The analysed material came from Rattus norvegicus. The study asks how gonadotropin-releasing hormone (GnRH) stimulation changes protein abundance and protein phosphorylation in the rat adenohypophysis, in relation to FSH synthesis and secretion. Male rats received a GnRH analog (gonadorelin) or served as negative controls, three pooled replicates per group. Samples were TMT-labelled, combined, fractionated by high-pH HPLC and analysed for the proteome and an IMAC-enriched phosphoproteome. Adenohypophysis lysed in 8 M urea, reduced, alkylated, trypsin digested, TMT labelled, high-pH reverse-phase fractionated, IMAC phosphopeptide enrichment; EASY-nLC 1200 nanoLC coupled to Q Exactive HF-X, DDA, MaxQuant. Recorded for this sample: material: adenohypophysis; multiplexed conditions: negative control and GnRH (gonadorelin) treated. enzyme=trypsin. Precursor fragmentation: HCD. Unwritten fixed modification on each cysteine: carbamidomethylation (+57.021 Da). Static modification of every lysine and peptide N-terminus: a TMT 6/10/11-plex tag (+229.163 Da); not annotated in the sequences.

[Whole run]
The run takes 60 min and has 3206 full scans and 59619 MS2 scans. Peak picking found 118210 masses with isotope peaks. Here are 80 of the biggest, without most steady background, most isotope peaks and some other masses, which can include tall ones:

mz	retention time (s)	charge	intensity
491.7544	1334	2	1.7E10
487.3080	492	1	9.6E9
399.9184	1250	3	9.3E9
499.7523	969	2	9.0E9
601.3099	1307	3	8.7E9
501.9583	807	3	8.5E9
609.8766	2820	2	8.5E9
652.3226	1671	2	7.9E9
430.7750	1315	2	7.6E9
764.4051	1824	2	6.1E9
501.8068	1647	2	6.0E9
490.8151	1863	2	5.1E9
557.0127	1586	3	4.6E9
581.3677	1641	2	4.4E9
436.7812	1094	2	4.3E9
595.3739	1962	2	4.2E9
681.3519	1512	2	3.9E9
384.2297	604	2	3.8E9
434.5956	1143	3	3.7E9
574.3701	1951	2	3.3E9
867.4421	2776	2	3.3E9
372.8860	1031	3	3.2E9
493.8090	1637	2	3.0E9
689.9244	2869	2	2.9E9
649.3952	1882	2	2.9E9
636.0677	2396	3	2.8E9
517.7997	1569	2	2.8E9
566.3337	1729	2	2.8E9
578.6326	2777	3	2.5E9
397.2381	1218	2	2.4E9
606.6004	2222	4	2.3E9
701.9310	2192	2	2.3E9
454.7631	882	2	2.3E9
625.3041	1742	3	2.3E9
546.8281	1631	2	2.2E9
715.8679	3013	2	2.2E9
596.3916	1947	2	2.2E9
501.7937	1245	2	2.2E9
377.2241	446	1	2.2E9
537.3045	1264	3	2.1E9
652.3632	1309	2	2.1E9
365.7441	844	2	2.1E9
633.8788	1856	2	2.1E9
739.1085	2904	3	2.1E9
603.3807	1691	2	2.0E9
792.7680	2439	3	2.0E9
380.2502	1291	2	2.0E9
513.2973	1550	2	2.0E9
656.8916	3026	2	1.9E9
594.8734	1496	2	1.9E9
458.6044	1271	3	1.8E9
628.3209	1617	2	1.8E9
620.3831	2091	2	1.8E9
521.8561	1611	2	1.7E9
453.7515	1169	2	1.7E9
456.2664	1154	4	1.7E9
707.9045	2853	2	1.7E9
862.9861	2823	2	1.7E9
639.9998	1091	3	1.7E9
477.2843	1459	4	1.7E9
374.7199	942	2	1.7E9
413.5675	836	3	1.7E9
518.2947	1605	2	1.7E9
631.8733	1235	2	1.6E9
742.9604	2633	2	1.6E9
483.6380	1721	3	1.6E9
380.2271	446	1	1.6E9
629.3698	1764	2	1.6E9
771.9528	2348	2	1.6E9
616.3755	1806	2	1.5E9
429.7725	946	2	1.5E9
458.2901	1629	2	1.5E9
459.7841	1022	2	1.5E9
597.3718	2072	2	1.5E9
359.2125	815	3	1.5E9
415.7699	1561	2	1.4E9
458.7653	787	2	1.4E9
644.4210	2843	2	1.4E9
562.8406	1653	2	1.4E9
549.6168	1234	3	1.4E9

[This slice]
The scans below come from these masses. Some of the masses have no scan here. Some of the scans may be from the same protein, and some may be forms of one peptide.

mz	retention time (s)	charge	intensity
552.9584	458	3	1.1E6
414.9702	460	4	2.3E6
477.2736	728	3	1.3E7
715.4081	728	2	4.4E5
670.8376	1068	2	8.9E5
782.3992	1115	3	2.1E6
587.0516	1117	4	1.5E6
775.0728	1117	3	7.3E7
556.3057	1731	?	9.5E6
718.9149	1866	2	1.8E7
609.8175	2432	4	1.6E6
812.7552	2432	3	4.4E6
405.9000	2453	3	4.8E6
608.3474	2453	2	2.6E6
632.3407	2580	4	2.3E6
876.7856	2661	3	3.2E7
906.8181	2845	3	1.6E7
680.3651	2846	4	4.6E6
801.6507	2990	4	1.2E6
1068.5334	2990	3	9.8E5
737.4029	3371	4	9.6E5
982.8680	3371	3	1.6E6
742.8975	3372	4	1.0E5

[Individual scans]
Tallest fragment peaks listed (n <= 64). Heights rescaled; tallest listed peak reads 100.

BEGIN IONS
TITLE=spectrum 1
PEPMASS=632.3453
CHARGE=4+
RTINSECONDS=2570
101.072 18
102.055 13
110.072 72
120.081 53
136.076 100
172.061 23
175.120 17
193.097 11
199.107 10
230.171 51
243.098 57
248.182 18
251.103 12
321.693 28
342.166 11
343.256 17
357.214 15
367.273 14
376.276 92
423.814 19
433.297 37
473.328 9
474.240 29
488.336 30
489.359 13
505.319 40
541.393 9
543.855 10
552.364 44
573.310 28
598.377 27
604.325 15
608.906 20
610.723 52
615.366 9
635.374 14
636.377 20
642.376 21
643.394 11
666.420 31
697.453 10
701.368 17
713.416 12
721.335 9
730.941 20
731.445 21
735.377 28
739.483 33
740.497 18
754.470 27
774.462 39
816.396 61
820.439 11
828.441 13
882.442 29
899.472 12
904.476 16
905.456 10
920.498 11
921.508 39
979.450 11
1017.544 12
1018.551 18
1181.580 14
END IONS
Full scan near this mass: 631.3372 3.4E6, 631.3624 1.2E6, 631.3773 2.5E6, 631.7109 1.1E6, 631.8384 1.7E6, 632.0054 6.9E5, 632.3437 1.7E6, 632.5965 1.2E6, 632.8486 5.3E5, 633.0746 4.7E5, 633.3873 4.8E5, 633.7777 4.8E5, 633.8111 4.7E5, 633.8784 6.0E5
Matched peaks:
- y1, 376.276
- y2^2+, 367.273
- y3^2+, 423.814
- y4^2+, 488.336
- y5^2+, 552.364
- y6^2+, 608.906
- y7^2+, 666.420
- y8^2+, 730.941
- y9^2+, 774.462
- b2, 474.240
- b3, 573.310
- b4, 701.368
- b5, 816.396
- b6, 979.450
- y5-17^2+, 543.855
- y13-17^2+, 1018.551
- imm Q, 101.072
- imm E, 102.055
- imm Y, 136.076
- intact tag, 230.171
- y8^2+ isotope, 731.445
Peptide call: EDVQDYSEDLQEIKK
ID confidence: 0.99
Could also be: none
Protein: Mitochondrial proton/calcium exchanger protein (Letm1, Q5XIN6)

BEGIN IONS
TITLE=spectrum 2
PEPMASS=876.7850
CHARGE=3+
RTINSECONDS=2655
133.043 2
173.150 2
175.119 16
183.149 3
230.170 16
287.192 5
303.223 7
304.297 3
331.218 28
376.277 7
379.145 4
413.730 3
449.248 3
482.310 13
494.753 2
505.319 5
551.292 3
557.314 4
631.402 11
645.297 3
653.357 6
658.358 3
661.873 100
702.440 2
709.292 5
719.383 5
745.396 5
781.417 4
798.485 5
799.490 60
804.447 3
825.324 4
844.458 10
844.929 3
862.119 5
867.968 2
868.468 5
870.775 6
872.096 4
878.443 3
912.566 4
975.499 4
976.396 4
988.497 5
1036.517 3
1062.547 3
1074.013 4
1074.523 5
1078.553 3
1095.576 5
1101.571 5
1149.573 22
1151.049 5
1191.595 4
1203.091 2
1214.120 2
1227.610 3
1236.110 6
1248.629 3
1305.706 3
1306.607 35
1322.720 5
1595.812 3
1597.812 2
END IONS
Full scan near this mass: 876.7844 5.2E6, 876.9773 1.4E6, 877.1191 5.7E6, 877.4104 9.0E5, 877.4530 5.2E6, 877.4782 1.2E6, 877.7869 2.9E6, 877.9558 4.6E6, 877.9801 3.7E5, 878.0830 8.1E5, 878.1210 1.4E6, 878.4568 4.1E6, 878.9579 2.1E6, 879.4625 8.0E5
Matched peaks:
- y1, 175.119
- y4, 482.310
- y11, 1322.720
- y11^2+, 661.873
- y12^2+, 719.383
- y18^2+, 1036.517
- y20^2+, 1149.573
- b1, 331.218
- b3, 557.314
- b4, 658.358
- b5, 745.396
- b6, 844.458
- b7, 975.499
- b8, 1062.547
- b9, 1191.595
- b10, 1306.607
- b17^2+, 1074.013
- b20^2+, 1227.610
- y6-17, 781.417
- y9-17, 1095.576
- y11-17, 1305.706
- y11-17^2+, 653.357
- a1, 303.223
- prec-18^3+, 870.775
- PETSVM internal, 645.297
- imm C(cam), 133.043
- intact tag, 230.170
- b17^2+ isotope, 1074.523
Peptide call: TPETSVMSEDPISNLCRPPLR
ID confidence: 0.99
Could also be: none
Protein: Torsin-1A-interacting protein 1 (Tor1aip1, Q5PQX1)

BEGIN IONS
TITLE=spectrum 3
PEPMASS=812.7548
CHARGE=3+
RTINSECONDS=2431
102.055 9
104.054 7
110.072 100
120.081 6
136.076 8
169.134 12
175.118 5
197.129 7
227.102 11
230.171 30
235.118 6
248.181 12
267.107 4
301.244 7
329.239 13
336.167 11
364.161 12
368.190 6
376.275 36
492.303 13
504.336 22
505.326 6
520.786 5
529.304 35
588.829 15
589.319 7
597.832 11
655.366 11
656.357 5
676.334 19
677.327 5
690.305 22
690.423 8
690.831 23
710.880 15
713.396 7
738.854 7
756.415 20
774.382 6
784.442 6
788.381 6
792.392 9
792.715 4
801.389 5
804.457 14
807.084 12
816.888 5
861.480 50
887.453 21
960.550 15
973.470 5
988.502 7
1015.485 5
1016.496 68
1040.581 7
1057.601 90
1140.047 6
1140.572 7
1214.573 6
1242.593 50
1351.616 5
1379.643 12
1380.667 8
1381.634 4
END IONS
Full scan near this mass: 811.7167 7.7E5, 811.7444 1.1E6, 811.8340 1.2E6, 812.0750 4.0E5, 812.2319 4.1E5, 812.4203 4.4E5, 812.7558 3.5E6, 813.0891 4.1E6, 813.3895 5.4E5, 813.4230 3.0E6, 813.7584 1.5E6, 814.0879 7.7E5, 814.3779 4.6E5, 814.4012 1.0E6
Matched peaks:
- y1, 376.275
- y2, 504.336
- y4, 804.457
- y5, 861.480
- y6, 960.550
- y7, 1057.601
- y7^2+, 529.304
- y8^2+, 597.832
- y10^2+, 710.880
- b1, 329.239
- b2, 492.303
- b3, 655.366
- b4, 756.415
- b5, 887.453
- b6, 1016.496
- b8, 1242.593
- b9, 1379.643
- b10^2+, 738.854
- y7-17, 1040.581
- y7-17^2+, 520.786
- y8-17^2+, 589.319
- a1, 301.244
- a6, 988.502
- prec-17^3+, 807.084
- PV-28 internal, 169.134
- PV internal, 197.129
- EP internal, 227.102
- HP internal, 235.118
- EH internal, 267.107
- PEH internal, 364.161
- PVGN internal, 368.190
- imm E, 102.055
- imm M, 104.054
- imm H, 110.072
- imm Y, 136.076
- intact tag, 230.171
Peptide call: VYYTMEPEHPVGNWQK
ID confidence: 0.99
Could also be: none
Protein: Receptor-type tyrosine-protein phosphatase S (Ptprs, Q64605)

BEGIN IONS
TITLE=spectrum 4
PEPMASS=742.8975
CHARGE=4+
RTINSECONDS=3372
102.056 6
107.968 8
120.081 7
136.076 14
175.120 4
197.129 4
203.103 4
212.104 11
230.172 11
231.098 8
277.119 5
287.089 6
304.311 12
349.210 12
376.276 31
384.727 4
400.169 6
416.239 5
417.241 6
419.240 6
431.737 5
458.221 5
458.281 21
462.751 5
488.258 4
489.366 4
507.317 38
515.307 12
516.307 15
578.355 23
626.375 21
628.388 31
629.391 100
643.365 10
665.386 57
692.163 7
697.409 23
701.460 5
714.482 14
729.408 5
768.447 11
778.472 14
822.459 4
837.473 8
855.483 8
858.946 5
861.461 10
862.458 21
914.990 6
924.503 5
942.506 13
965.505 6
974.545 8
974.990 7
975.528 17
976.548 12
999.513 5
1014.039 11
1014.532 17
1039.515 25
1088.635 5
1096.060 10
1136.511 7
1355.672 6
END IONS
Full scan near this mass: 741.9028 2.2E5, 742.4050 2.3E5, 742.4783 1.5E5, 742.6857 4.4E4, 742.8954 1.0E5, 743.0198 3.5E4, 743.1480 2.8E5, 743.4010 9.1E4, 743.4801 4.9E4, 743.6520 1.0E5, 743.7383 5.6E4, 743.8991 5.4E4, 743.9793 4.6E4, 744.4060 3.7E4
Matched peaks:
- y1, 376.276
- y2, 507.317
- y3, 578.355
- y4, 665.386
- y5, 778.472
- y15^2+, 914.990
- y16^2+, 965.505
- y17^2+, 1014.039
- b2, 458.281
- b4, 626.375
- b5, 697.409
- b6, 768.447
- b7, 855.483
- b8, 942.506
- b7-18, 837.473
- b8-18, 924.503
- imm E, 102.056
- intact tag, 230.172
- y17^2+ isotope, 1014.532
Peptide call: LDPAAASSPTGESVISVDELISAMK with a sodium ion in place of a proton (+21.982 Da) (unlocalised)
ID confidence: 0.90
Could also be: none
Protein: Mitochondrial proton/calcium exchanger protein (Letm1, Q5XIN6)

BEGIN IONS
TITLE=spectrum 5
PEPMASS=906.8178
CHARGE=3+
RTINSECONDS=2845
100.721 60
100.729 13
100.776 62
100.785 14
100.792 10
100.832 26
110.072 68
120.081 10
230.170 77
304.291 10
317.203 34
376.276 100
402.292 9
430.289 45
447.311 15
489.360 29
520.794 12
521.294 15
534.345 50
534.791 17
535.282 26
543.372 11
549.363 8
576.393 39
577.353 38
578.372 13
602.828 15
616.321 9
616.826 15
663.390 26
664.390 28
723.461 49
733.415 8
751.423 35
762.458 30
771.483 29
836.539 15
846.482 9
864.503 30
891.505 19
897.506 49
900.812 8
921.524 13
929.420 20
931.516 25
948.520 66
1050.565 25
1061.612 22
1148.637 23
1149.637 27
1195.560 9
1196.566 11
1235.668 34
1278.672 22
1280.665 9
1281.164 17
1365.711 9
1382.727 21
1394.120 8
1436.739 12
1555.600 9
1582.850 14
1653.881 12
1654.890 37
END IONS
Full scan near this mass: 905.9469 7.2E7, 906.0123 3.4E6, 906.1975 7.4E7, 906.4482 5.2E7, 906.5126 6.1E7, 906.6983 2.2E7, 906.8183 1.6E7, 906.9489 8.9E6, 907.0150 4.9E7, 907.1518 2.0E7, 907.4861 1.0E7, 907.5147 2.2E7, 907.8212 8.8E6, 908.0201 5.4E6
Matched peaks:
- y1, 376.276
- y2, 489.360
- b4, 616.321
- prec-18^3+, 900.812
- imm F, 120.081
- intact tag, 230.170
Peptide call: EAEGSFTEYEKEIEELK
ID confidence: 0.60
Could also be: FLSSSWWHPHSCEFLVLK (0.05)
More than one sequence is compatible with the scan.
Protein: Nuclear autoantigenic sperm protein (Nasp, Q66HD3), if the peptide is right

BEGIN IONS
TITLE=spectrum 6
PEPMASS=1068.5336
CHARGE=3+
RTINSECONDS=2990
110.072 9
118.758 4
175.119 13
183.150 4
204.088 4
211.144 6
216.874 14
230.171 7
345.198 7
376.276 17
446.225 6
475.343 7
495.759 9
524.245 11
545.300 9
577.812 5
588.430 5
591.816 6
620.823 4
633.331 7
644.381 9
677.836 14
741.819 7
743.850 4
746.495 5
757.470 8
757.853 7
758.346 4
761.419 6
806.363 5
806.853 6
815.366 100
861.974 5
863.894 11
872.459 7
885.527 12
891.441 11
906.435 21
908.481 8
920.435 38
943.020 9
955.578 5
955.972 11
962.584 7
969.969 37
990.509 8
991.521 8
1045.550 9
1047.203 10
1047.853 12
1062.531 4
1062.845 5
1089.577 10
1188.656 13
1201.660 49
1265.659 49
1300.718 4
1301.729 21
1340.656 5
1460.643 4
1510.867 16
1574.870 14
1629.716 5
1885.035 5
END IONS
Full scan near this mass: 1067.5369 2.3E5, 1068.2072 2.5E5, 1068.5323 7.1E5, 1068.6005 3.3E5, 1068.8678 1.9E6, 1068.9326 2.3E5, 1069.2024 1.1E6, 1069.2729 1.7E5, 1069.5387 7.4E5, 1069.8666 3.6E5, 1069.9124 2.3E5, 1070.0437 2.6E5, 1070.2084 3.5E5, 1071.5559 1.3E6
Matched peaks:
- y1, 175.119
- y7, 761.419
- y8, 908.481
- y11, 1265.659
- y11^2+, 633.331
- y14, 1574.870
- b1, 345.198
- b4, 644.381
- b5, 757.470
- b6, 885.527
- b7, 1045.550
- b8^2+, 591.816
- b10^2+, 677.836
- b11^2+, 757.853
- b12, 1629.716
- b12^2+, 815.366
- b13^2+, 863.894
- b14^2+, 920.435
- b15^2+, 969.969
- y9-64, 991.521
- y11-64, 1201.660
- y14-64, 1510.867
- b12-18^2+, 806.363
- b12-17^2+, 806.853
- prec-64^3+, 1047.203
- prec-18^3+, 1062.531
- prec-17^3+, 1062.845
- PL-28 internal, 183.150
- PL internal, 211.144
- imm H, 110.072
- intact tag, 230.171
Peptide call: DISVLQCHGDCDPLVPLM(ox)FGSLTVER
ID confidence: 0.99
Could also be: none
Protein: Acyl-protein thioesterase 1 (Lypla1, P70470)

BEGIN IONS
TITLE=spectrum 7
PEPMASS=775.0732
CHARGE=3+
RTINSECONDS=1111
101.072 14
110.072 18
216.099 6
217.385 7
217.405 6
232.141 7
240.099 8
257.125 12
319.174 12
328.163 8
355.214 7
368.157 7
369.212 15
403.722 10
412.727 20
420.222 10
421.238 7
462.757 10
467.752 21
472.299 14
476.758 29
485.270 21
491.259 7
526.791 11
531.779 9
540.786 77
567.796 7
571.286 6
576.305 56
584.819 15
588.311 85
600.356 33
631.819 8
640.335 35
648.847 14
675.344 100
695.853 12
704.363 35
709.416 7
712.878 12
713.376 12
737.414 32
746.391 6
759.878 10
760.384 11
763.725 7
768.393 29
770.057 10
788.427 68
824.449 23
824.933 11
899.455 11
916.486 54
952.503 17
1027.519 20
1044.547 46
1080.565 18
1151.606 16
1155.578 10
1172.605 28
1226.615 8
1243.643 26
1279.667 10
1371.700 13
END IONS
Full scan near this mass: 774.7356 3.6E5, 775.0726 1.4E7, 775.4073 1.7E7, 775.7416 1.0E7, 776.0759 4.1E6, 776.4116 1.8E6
Matched peaks:
- y2, 232.141
- y3, 319.174
- y4, 420.222
- y5, 491.259
- y6, 588.311
- y7, 675.344
- y8, 788.427
- y9, 916.486
- y10, 1044.547
- y11, 1172.605
- y12, 1243.643
- y13, 1371.700
- b2, 472.299
- b3, 600.356
- b4, 737.414
- b4^2+, 369.212
- b5, 824.449
- b5^2+, 412.727
- b6, 952.503
- b6^2+, 476.758
- b7, 1080.565
- b7^2+, 540.786
- b8, 1151.606
- b8^2+, 576.305
- b9, 1279.667
- b9^2+, 640.335
- b10^2+, 704.363
- b11^2+, 768.393
- b12^2+, 824.933
- y6-17, 571.286
- y9-17, 899.455
- y10-17, 1027.519
- y11-17, 1155.578
- y12-17, 1226.615
- b5-18^2+, 403.722
- b6-18^2+, 467.752
- b7-18^2+, 531.779
- b8-17^2+, 567.796
- b9-17^2+, 631.819
- b10-17^2+, 695.853
- b11-17^2+, 759.878
- SQ internal, 216.099
- QQ internal, 257.125
- QQA internal, 328.163
- imm Q, 101.072
- imm H, 110.072
- b11-17^2+ isotope, 760.384
Peptide call: LEQHSQQAQQQLSPATSGR
ID confidence: 0.99
Could also be: none
Protein: Torsin-1A-interacting protein 1 (Tor1aip1, Q5PQX1)

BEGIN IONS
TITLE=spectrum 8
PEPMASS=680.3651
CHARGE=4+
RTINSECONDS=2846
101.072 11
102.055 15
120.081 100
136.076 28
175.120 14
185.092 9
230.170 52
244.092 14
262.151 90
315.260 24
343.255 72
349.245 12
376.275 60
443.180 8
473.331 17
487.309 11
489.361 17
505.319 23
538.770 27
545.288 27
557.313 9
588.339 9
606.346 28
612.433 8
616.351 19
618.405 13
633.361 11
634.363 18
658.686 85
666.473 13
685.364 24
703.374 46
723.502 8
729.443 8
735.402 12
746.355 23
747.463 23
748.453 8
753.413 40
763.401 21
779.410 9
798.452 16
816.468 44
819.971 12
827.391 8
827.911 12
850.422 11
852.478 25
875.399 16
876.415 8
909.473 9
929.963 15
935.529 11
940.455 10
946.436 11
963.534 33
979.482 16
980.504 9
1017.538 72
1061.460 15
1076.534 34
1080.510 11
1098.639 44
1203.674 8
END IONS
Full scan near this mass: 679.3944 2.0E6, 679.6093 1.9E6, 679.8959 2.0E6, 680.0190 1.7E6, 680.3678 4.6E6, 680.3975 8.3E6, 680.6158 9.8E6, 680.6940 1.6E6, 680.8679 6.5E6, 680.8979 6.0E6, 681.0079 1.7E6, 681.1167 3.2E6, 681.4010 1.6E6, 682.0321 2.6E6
Matched peaks:
- y1, 376.275
- y2, 489.361
- y3, 618.405
- y9^2+, 819.971
- b6, 850.422
- b8, 1080.510
- b12^2+, 929.963
- y4-18, 729.443
- imm E, 102.055
- imm F, 120.081
- imm Y, 136.076
- intact tag, 230.170
Peptide call: EAEGSFTEYEKEIEELK
ID confidence: 0.90
Could also be: none
Protein: Nuclear autoantigenic sperm protein (Nasp, Q66HD3)

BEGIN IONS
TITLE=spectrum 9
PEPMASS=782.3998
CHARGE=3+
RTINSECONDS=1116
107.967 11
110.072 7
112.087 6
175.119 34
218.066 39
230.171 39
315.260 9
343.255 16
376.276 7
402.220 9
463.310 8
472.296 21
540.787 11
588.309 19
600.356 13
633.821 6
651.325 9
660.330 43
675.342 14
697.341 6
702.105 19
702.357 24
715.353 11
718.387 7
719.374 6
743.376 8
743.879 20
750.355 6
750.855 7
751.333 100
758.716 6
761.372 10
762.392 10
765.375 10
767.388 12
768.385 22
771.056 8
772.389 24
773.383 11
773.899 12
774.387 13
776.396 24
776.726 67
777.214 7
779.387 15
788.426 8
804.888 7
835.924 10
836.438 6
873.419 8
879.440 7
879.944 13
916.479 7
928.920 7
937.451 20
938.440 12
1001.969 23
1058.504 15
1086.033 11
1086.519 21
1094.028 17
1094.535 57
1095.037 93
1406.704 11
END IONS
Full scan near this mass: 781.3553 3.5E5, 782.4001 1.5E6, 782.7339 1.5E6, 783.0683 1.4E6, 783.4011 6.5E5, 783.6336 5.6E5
Matched peaks: no ion series assigned
Peptide call: unassigned

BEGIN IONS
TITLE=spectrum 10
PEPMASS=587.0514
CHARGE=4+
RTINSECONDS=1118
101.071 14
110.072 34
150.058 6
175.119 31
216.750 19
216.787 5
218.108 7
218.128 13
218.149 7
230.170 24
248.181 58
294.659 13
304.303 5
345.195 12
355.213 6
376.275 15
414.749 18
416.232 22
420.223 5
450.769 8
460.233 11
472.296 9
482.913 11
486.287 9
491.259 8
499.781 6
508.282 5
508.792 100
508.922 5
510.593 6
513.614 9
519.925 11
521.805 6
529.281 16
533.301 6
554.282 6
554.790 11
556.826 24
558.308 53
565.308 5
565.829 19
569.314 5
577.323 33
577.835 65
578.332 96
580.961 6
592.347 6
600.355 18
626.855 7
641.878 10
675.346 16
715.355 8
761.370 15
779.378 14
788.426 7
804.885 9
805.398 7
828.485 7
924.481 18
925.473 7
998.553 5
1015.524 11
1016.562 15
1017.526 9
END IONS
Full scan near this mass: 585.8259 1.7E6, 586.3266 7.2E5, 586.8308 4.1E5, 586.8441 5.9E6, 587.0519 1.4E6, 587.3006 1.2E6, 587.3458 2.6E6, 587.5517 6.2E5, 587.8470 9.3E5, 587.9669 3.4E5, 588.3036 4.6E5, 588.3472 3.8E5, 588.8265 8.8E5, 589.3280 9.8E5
Matched peaks: no ion series assigned
Peptide call: no peptide assigned

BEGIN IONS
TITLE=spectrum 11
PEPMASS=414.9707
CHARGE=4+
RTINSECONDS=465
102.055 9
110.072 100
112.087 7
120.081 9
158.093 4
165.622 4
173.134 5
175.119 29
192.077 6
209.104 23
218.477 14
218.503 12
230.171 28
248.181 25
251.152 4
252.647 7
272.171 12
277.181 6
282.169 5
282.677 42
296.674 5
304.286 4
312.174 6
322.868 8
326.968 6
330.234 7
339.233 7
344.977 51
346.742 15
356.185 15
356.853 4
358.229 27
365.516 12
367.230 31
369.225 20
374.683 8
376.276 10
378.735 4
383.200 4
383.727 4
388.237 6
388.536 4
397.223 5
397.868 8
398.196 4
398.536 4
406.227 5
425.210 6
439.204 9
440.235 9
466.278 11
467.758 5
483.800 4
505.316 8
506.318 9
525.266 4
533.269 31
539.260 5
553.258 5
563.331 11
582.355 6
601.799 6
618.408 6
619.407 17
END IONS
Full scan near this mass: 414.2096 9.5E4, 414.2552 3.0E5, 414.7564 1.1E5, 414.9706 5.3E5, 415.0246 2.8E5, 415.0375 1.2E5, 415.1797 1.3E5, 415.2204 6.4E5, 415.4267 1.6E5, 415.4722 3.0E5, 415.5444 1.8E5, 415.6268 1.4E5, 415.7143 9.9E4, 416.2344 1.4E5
Matched peaks:
- y1, 175.119
- y2, 272.171
- y3, 369.225
- y4, 466.278
- y5, 563.331
- y5^2+, 282.169
- y7^2+, 440.235
- y9^2+, 533.269
- y10^2+, 601.799
- b1, 358.229
- b3^2+, 296.674
- b6^2+, 467.758
- b6^3+, 312.174
- b7^3+, 365.516
- b8^3+, 397.868
- y1-17, 158.093
- b7-17^2+, 539.260
- a1, 330.234
- imm H, 110.072
- imm R-17, 112.087
- intact tag, 230.171
Peptide call: QPHADRCPPPPR
ID confidence: 0.99
Could also be: none
Protein: WAP four-disulfide core domain protein 1 (Wfdc1, O70280)

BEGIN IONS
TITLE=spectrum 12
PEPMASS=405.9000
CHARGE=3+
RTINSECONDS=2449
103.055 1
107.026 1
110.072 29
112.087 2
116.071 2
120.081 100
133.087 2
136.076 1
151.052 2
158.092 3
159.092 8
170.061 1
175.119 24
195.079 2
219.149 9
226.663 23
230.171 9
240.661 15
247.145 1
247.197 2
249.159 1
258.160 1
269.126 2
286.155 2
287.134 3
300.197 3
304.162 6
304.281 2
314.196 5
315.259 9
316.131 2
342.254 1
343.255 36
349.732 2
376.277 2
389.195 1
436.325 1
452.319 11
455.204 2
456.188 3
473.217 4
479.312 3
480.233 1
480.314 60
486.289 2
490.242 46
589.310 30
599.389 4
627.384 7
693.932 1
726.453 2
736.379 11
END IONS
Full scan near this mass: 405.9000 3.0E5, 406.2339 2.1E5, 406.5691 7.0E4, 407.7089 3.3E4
Matched peaks:
- y1, 175.119
- y2, 304.162
- y3, 490.242
- y4, 589.310
- y5, 736.379
- b1, 343.255
- b2, 480.314
- b2^2+, 240.661
- b3, 627.384
- b3^2+, 314.196
- b4, 726.453
- y1-17, 158.092
- y2-18, 286.155
- y2-17, 287.134
- y3-17, 473.217
- a1, 315.259
- a2, 452.319
- a3, 599.389
- FV-28 internal, 219.149
- FV internal, 247.145
- WE internal, 316.131
- imm H, 110.072
- imm R-17, 112.087
- imm F, 120.081
- imm W, 159.092
- intact tag, 230.171
Peptide call: LHFVWER
ID confidence: 0.99
Could also be: none
Protein: Alpha-1,6-mannosyl-glycoprotein 2-beta-N-acetylglucosaminyltransferase (Mgat2, Q09326)

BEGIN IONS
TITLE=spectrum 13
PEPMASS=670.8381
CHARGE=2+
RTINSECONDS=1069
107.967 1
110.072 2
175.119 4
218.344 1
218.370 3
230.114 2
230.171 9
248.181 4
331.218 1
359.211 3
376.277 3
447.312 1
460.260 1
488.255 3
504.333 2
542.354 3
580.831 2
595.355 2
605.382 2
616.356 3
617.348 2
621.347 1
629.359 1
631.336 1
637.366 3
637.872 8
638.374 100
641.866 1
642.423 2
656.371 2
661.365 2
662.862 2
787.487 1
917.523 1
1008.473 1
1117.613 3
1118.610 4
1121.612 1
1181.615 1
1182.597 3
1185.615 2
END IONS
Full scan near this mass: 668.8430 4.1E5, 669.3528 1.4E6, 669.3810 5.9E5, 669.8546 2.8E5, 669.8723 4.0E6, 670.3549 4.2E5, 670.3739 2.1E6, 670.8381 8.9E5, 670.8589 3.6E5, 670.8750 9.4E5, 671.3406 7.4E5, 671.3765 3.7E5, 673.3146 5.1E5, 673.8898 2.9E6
Matched peaks:
- y1, 175.119
- b4, 631.336
- b7, 1008.473
- intact tag, 230.171
Peptide call: DSQAFTESAR
ID confidence: 0.45
Could also be: none
Protein: Germinal-center associated nuclear protein (Mcm3ap, A6JKD0), if the peptide is right

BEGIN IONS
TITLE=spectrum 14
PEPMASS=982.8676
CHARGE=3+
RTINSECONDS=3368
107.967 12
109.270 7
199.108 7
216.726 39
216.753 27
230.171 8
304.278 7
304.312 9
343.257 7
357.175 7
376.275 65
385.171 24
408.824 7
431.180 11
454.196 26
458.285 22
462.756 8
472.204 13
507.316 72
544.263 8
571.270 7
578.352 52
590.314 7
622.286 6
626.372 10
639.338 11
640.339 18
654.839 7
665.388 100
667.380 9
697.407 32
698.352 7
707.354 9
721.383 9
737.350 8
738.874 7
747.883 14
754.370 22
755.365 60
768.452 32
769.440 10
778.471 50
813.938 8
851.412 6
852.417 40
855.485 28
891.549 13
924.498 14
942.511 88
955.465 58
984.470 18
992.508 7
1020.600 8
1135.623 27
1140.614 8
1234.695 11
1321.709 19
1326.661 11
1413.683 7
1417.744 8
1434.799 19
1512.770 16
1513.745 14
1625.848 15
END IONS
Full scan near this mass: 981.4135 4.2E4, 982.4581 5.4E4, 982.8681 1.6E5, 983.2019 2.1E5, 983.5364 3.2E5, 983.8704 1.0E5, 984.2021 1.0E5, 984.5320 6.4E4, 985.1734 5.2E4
Relative to scan 4, the neutral mass is about 21.98 Da lighter. Recurring here: that scan's b6, b7, b8, y1, y2, y3, y4 and y5.
Matched peaks:
- y1, 376.275
- y2, 507.316
- y3, 578.352
- y4, 665.388
- y5, 778.471
- y6, 891.549
- y7, 1020.600
- y8, 1135.623
- y9, 1234.695
- y10, 1321.709
- y11, 1434.799
- b1, 343.257
- b2, 458.285
- b4, 626.372
- b5, 697.407
- b6, 768.452
- b7, 855.485
- b8, 942.511
- b10, 1140.614
- b12, 1326.661
- b13, 1413.683
- b14, 1512.770
- b15, 1625.848
- b8-18, 924.498
- PT internal, 199.108
- PTGE internal, 385.171
- SVDE internal, 431.180
- PTGES internal, 472.204
- PTGESV internal, 571.270
- intact tag, 230.171
Peptide call: LDPAAASSPTGESVISVDELISAMK
ID confidence: 0.99
Could also be: none
Protein: Mitochondrial proton/calcium exchanger protein (Letm1, Q5XIN6)

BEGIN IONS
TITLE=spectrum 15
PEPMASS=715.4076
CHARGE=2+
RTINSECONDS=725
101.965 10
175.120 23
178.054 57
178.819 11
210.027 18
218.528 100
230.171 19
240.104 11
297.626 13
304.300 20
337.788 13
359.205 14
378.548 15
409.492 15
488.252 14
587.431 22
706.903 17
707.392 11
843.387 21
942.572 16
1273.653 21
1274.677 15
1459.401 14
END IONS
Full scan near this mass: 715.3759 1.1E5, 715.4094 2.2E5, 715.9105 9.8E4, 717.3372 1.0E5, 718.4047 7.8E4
Matched peaks:
- y1, 175.120
- y3, 359.205
- y4, 488.252
- y7, 843.387
- b1, 587.431
- b4, 942.572
- intact tag, 230.171
Peptide call: KPEEESPR
ID confidence: 0.95
Could also be: none
Protein: Nuclear autoantigenic sperm protein (Nasp, Q66HD3)

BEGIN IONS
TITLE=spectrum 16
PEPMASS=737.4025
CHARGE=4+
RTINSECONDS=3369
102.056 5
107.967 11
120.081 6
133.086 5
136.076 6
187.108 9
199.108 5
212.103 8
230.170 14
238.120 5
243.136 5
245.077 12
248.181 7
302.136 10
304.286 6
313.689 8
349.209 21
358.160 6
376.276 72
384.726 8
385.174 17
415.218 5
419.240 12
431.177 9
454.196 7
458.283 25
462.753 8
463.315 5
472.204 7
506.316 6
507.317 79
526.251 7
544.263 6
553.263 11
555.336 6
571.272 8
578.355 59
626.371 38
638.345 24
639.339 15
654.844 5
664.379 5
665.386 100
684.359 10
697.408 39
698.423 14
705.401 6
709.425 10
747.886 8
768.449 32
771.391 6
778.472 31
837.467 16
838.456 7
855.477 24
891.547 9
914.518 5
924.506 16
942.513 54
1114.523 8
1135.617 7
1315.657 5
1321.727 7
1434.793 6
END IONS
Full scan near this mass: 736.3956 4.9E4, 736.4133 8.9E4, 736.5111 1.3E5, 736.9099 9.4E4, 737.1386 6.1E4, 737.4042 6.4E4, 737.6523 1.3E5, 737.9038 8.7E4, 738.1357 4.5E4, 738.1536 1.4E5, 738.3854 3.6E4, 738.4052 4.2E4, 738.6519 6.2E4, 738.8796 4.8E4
Same neutral mass as scan 14, at another charge and at about the same time. Shared peaks include that scan's y1, y2, y3, y4, y5, y6, y8 and y10.
Matched peaks:
- y1, 376.276
- y2, 507.317
- y3, 578.355
- y4, 665.386
- y5, 778.472
- y6, 891.547
- y8, 1135.617
- y10, 1321.727
- b2, 458.283
- b3, 555.336
- b4, 626.371
- b5, 697.408
- b6, 768.449
- b7, 855.477
- b8, 942.513
- b7-18, 837.467
- b8-18, 924.506
- a8, 914.518
- SV internal, 187.108
- PT internal, 199.108
- EL internal, 243.136
- DE internal, 245.077
- SVD internal, 302.136
- DEL internal, 358.160
- PTGE internal, 385.174
- ISVD internal, 415.218
- SVDE internal, 431.177
- PTGES internal, 472.204
- PTGESV internal, 571.272
- imm E, 102.056
- intact tag, 230.170
Peptide call: LDPAAASSPTGESVISVDELISAMK
ID confidence: 0.99
Could also be: none
Protein: Mitochondrial proton/calcium exchanger protein (Letm1, Q5XIN6)

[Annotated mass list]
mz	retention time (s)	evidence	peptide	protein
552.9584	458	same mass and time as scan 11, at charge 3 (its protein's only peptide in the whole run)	QPHADRCPPPPR	Wfdc1 (rests on one peptide)
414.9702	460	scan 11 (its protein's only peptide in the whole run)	QPHADRCPPPPR	Wfdc1 (rests on one peptide)
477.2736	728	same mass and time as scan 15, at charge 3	KPEEESPR	Nasp
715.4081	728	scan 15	KPEEESPR	Nasp
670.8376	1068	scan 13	DSQAFTESAR (only a guess)	Mcm3ap, if the peptide is right
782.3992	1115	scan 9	unknown	-
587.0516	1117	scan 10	unknown	-
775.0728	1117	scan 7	LEQHSQQAQQQLSPATSGR	Tor1aip1
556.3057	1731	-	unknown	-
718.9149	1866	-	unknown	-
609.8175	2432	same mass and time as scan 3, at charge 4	VYYTMEPEHPVGNWQK	Ptprs
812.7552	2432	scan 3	VYYTMEPEHPVGNWQK	Ptprs
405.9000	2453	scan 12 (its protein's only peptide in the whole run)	LHFVWER	Mgat2 (rests on one peptide)
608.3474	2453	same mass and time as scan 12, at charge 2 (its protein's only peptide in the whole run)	LHFVWER	Mgat2 (rests on one peptide)
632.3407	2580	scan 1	EDVQDYSEDLQEIKK	Letm1
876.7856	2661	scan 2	TPETSVMSEDPISNLCRPPLR	Tor1aip1
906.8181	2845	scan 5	EAEGSFTEYEKEIEELK (uncertain)	Nasp, if the peptide is right
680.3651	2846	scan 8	EAEGSFTEYEKEIEELK	Nasp
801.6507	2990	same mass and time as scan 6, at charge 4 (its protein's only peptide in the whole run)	DISVLQCHGDCDPLVPLM(ox)FGSLTVER	Lypla1 (rests on one peptide)
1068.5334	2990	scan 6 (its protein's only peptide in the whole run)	DISVLQCHGDCDPLVPLM(ox)FGSLTVER	Lypla1 (rests on one peptide)
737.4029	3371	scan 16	LDPAAASSPTGESVISVDELISAMK	Letm1
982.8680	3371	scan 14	LDPAAASSPTGESVISVDELISAMK	Letm1
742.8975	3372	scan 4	LDPAAASSPTGESVISVDELISAMK plus a sodium ion in place of a proton (+21.982 Da), site not determined	Letm1

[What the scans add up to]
- Scans 1, 4, 14 and 16: 2 peptides of Mitochondrial proton/calcium exchanger protein (Letm1, Q5XIN6). These scans cover residues 573-587 and 634-658 of its 739 residues.
- Scans 2 and 7: 2 peptides of Torsin-1A-interacting protein 1 (Tor1aip1, Q5PQX1). These scans cover residues 130-148 and 182-202 of its 583 residues.
- Scans 8 and 15: 2 peptides of Nuclear autoantigenic sperm protein (Nasp, Q66HD3). These scans cover residues 615-631 and 709-716 of its 776 residues. Scan 5 may belong here too.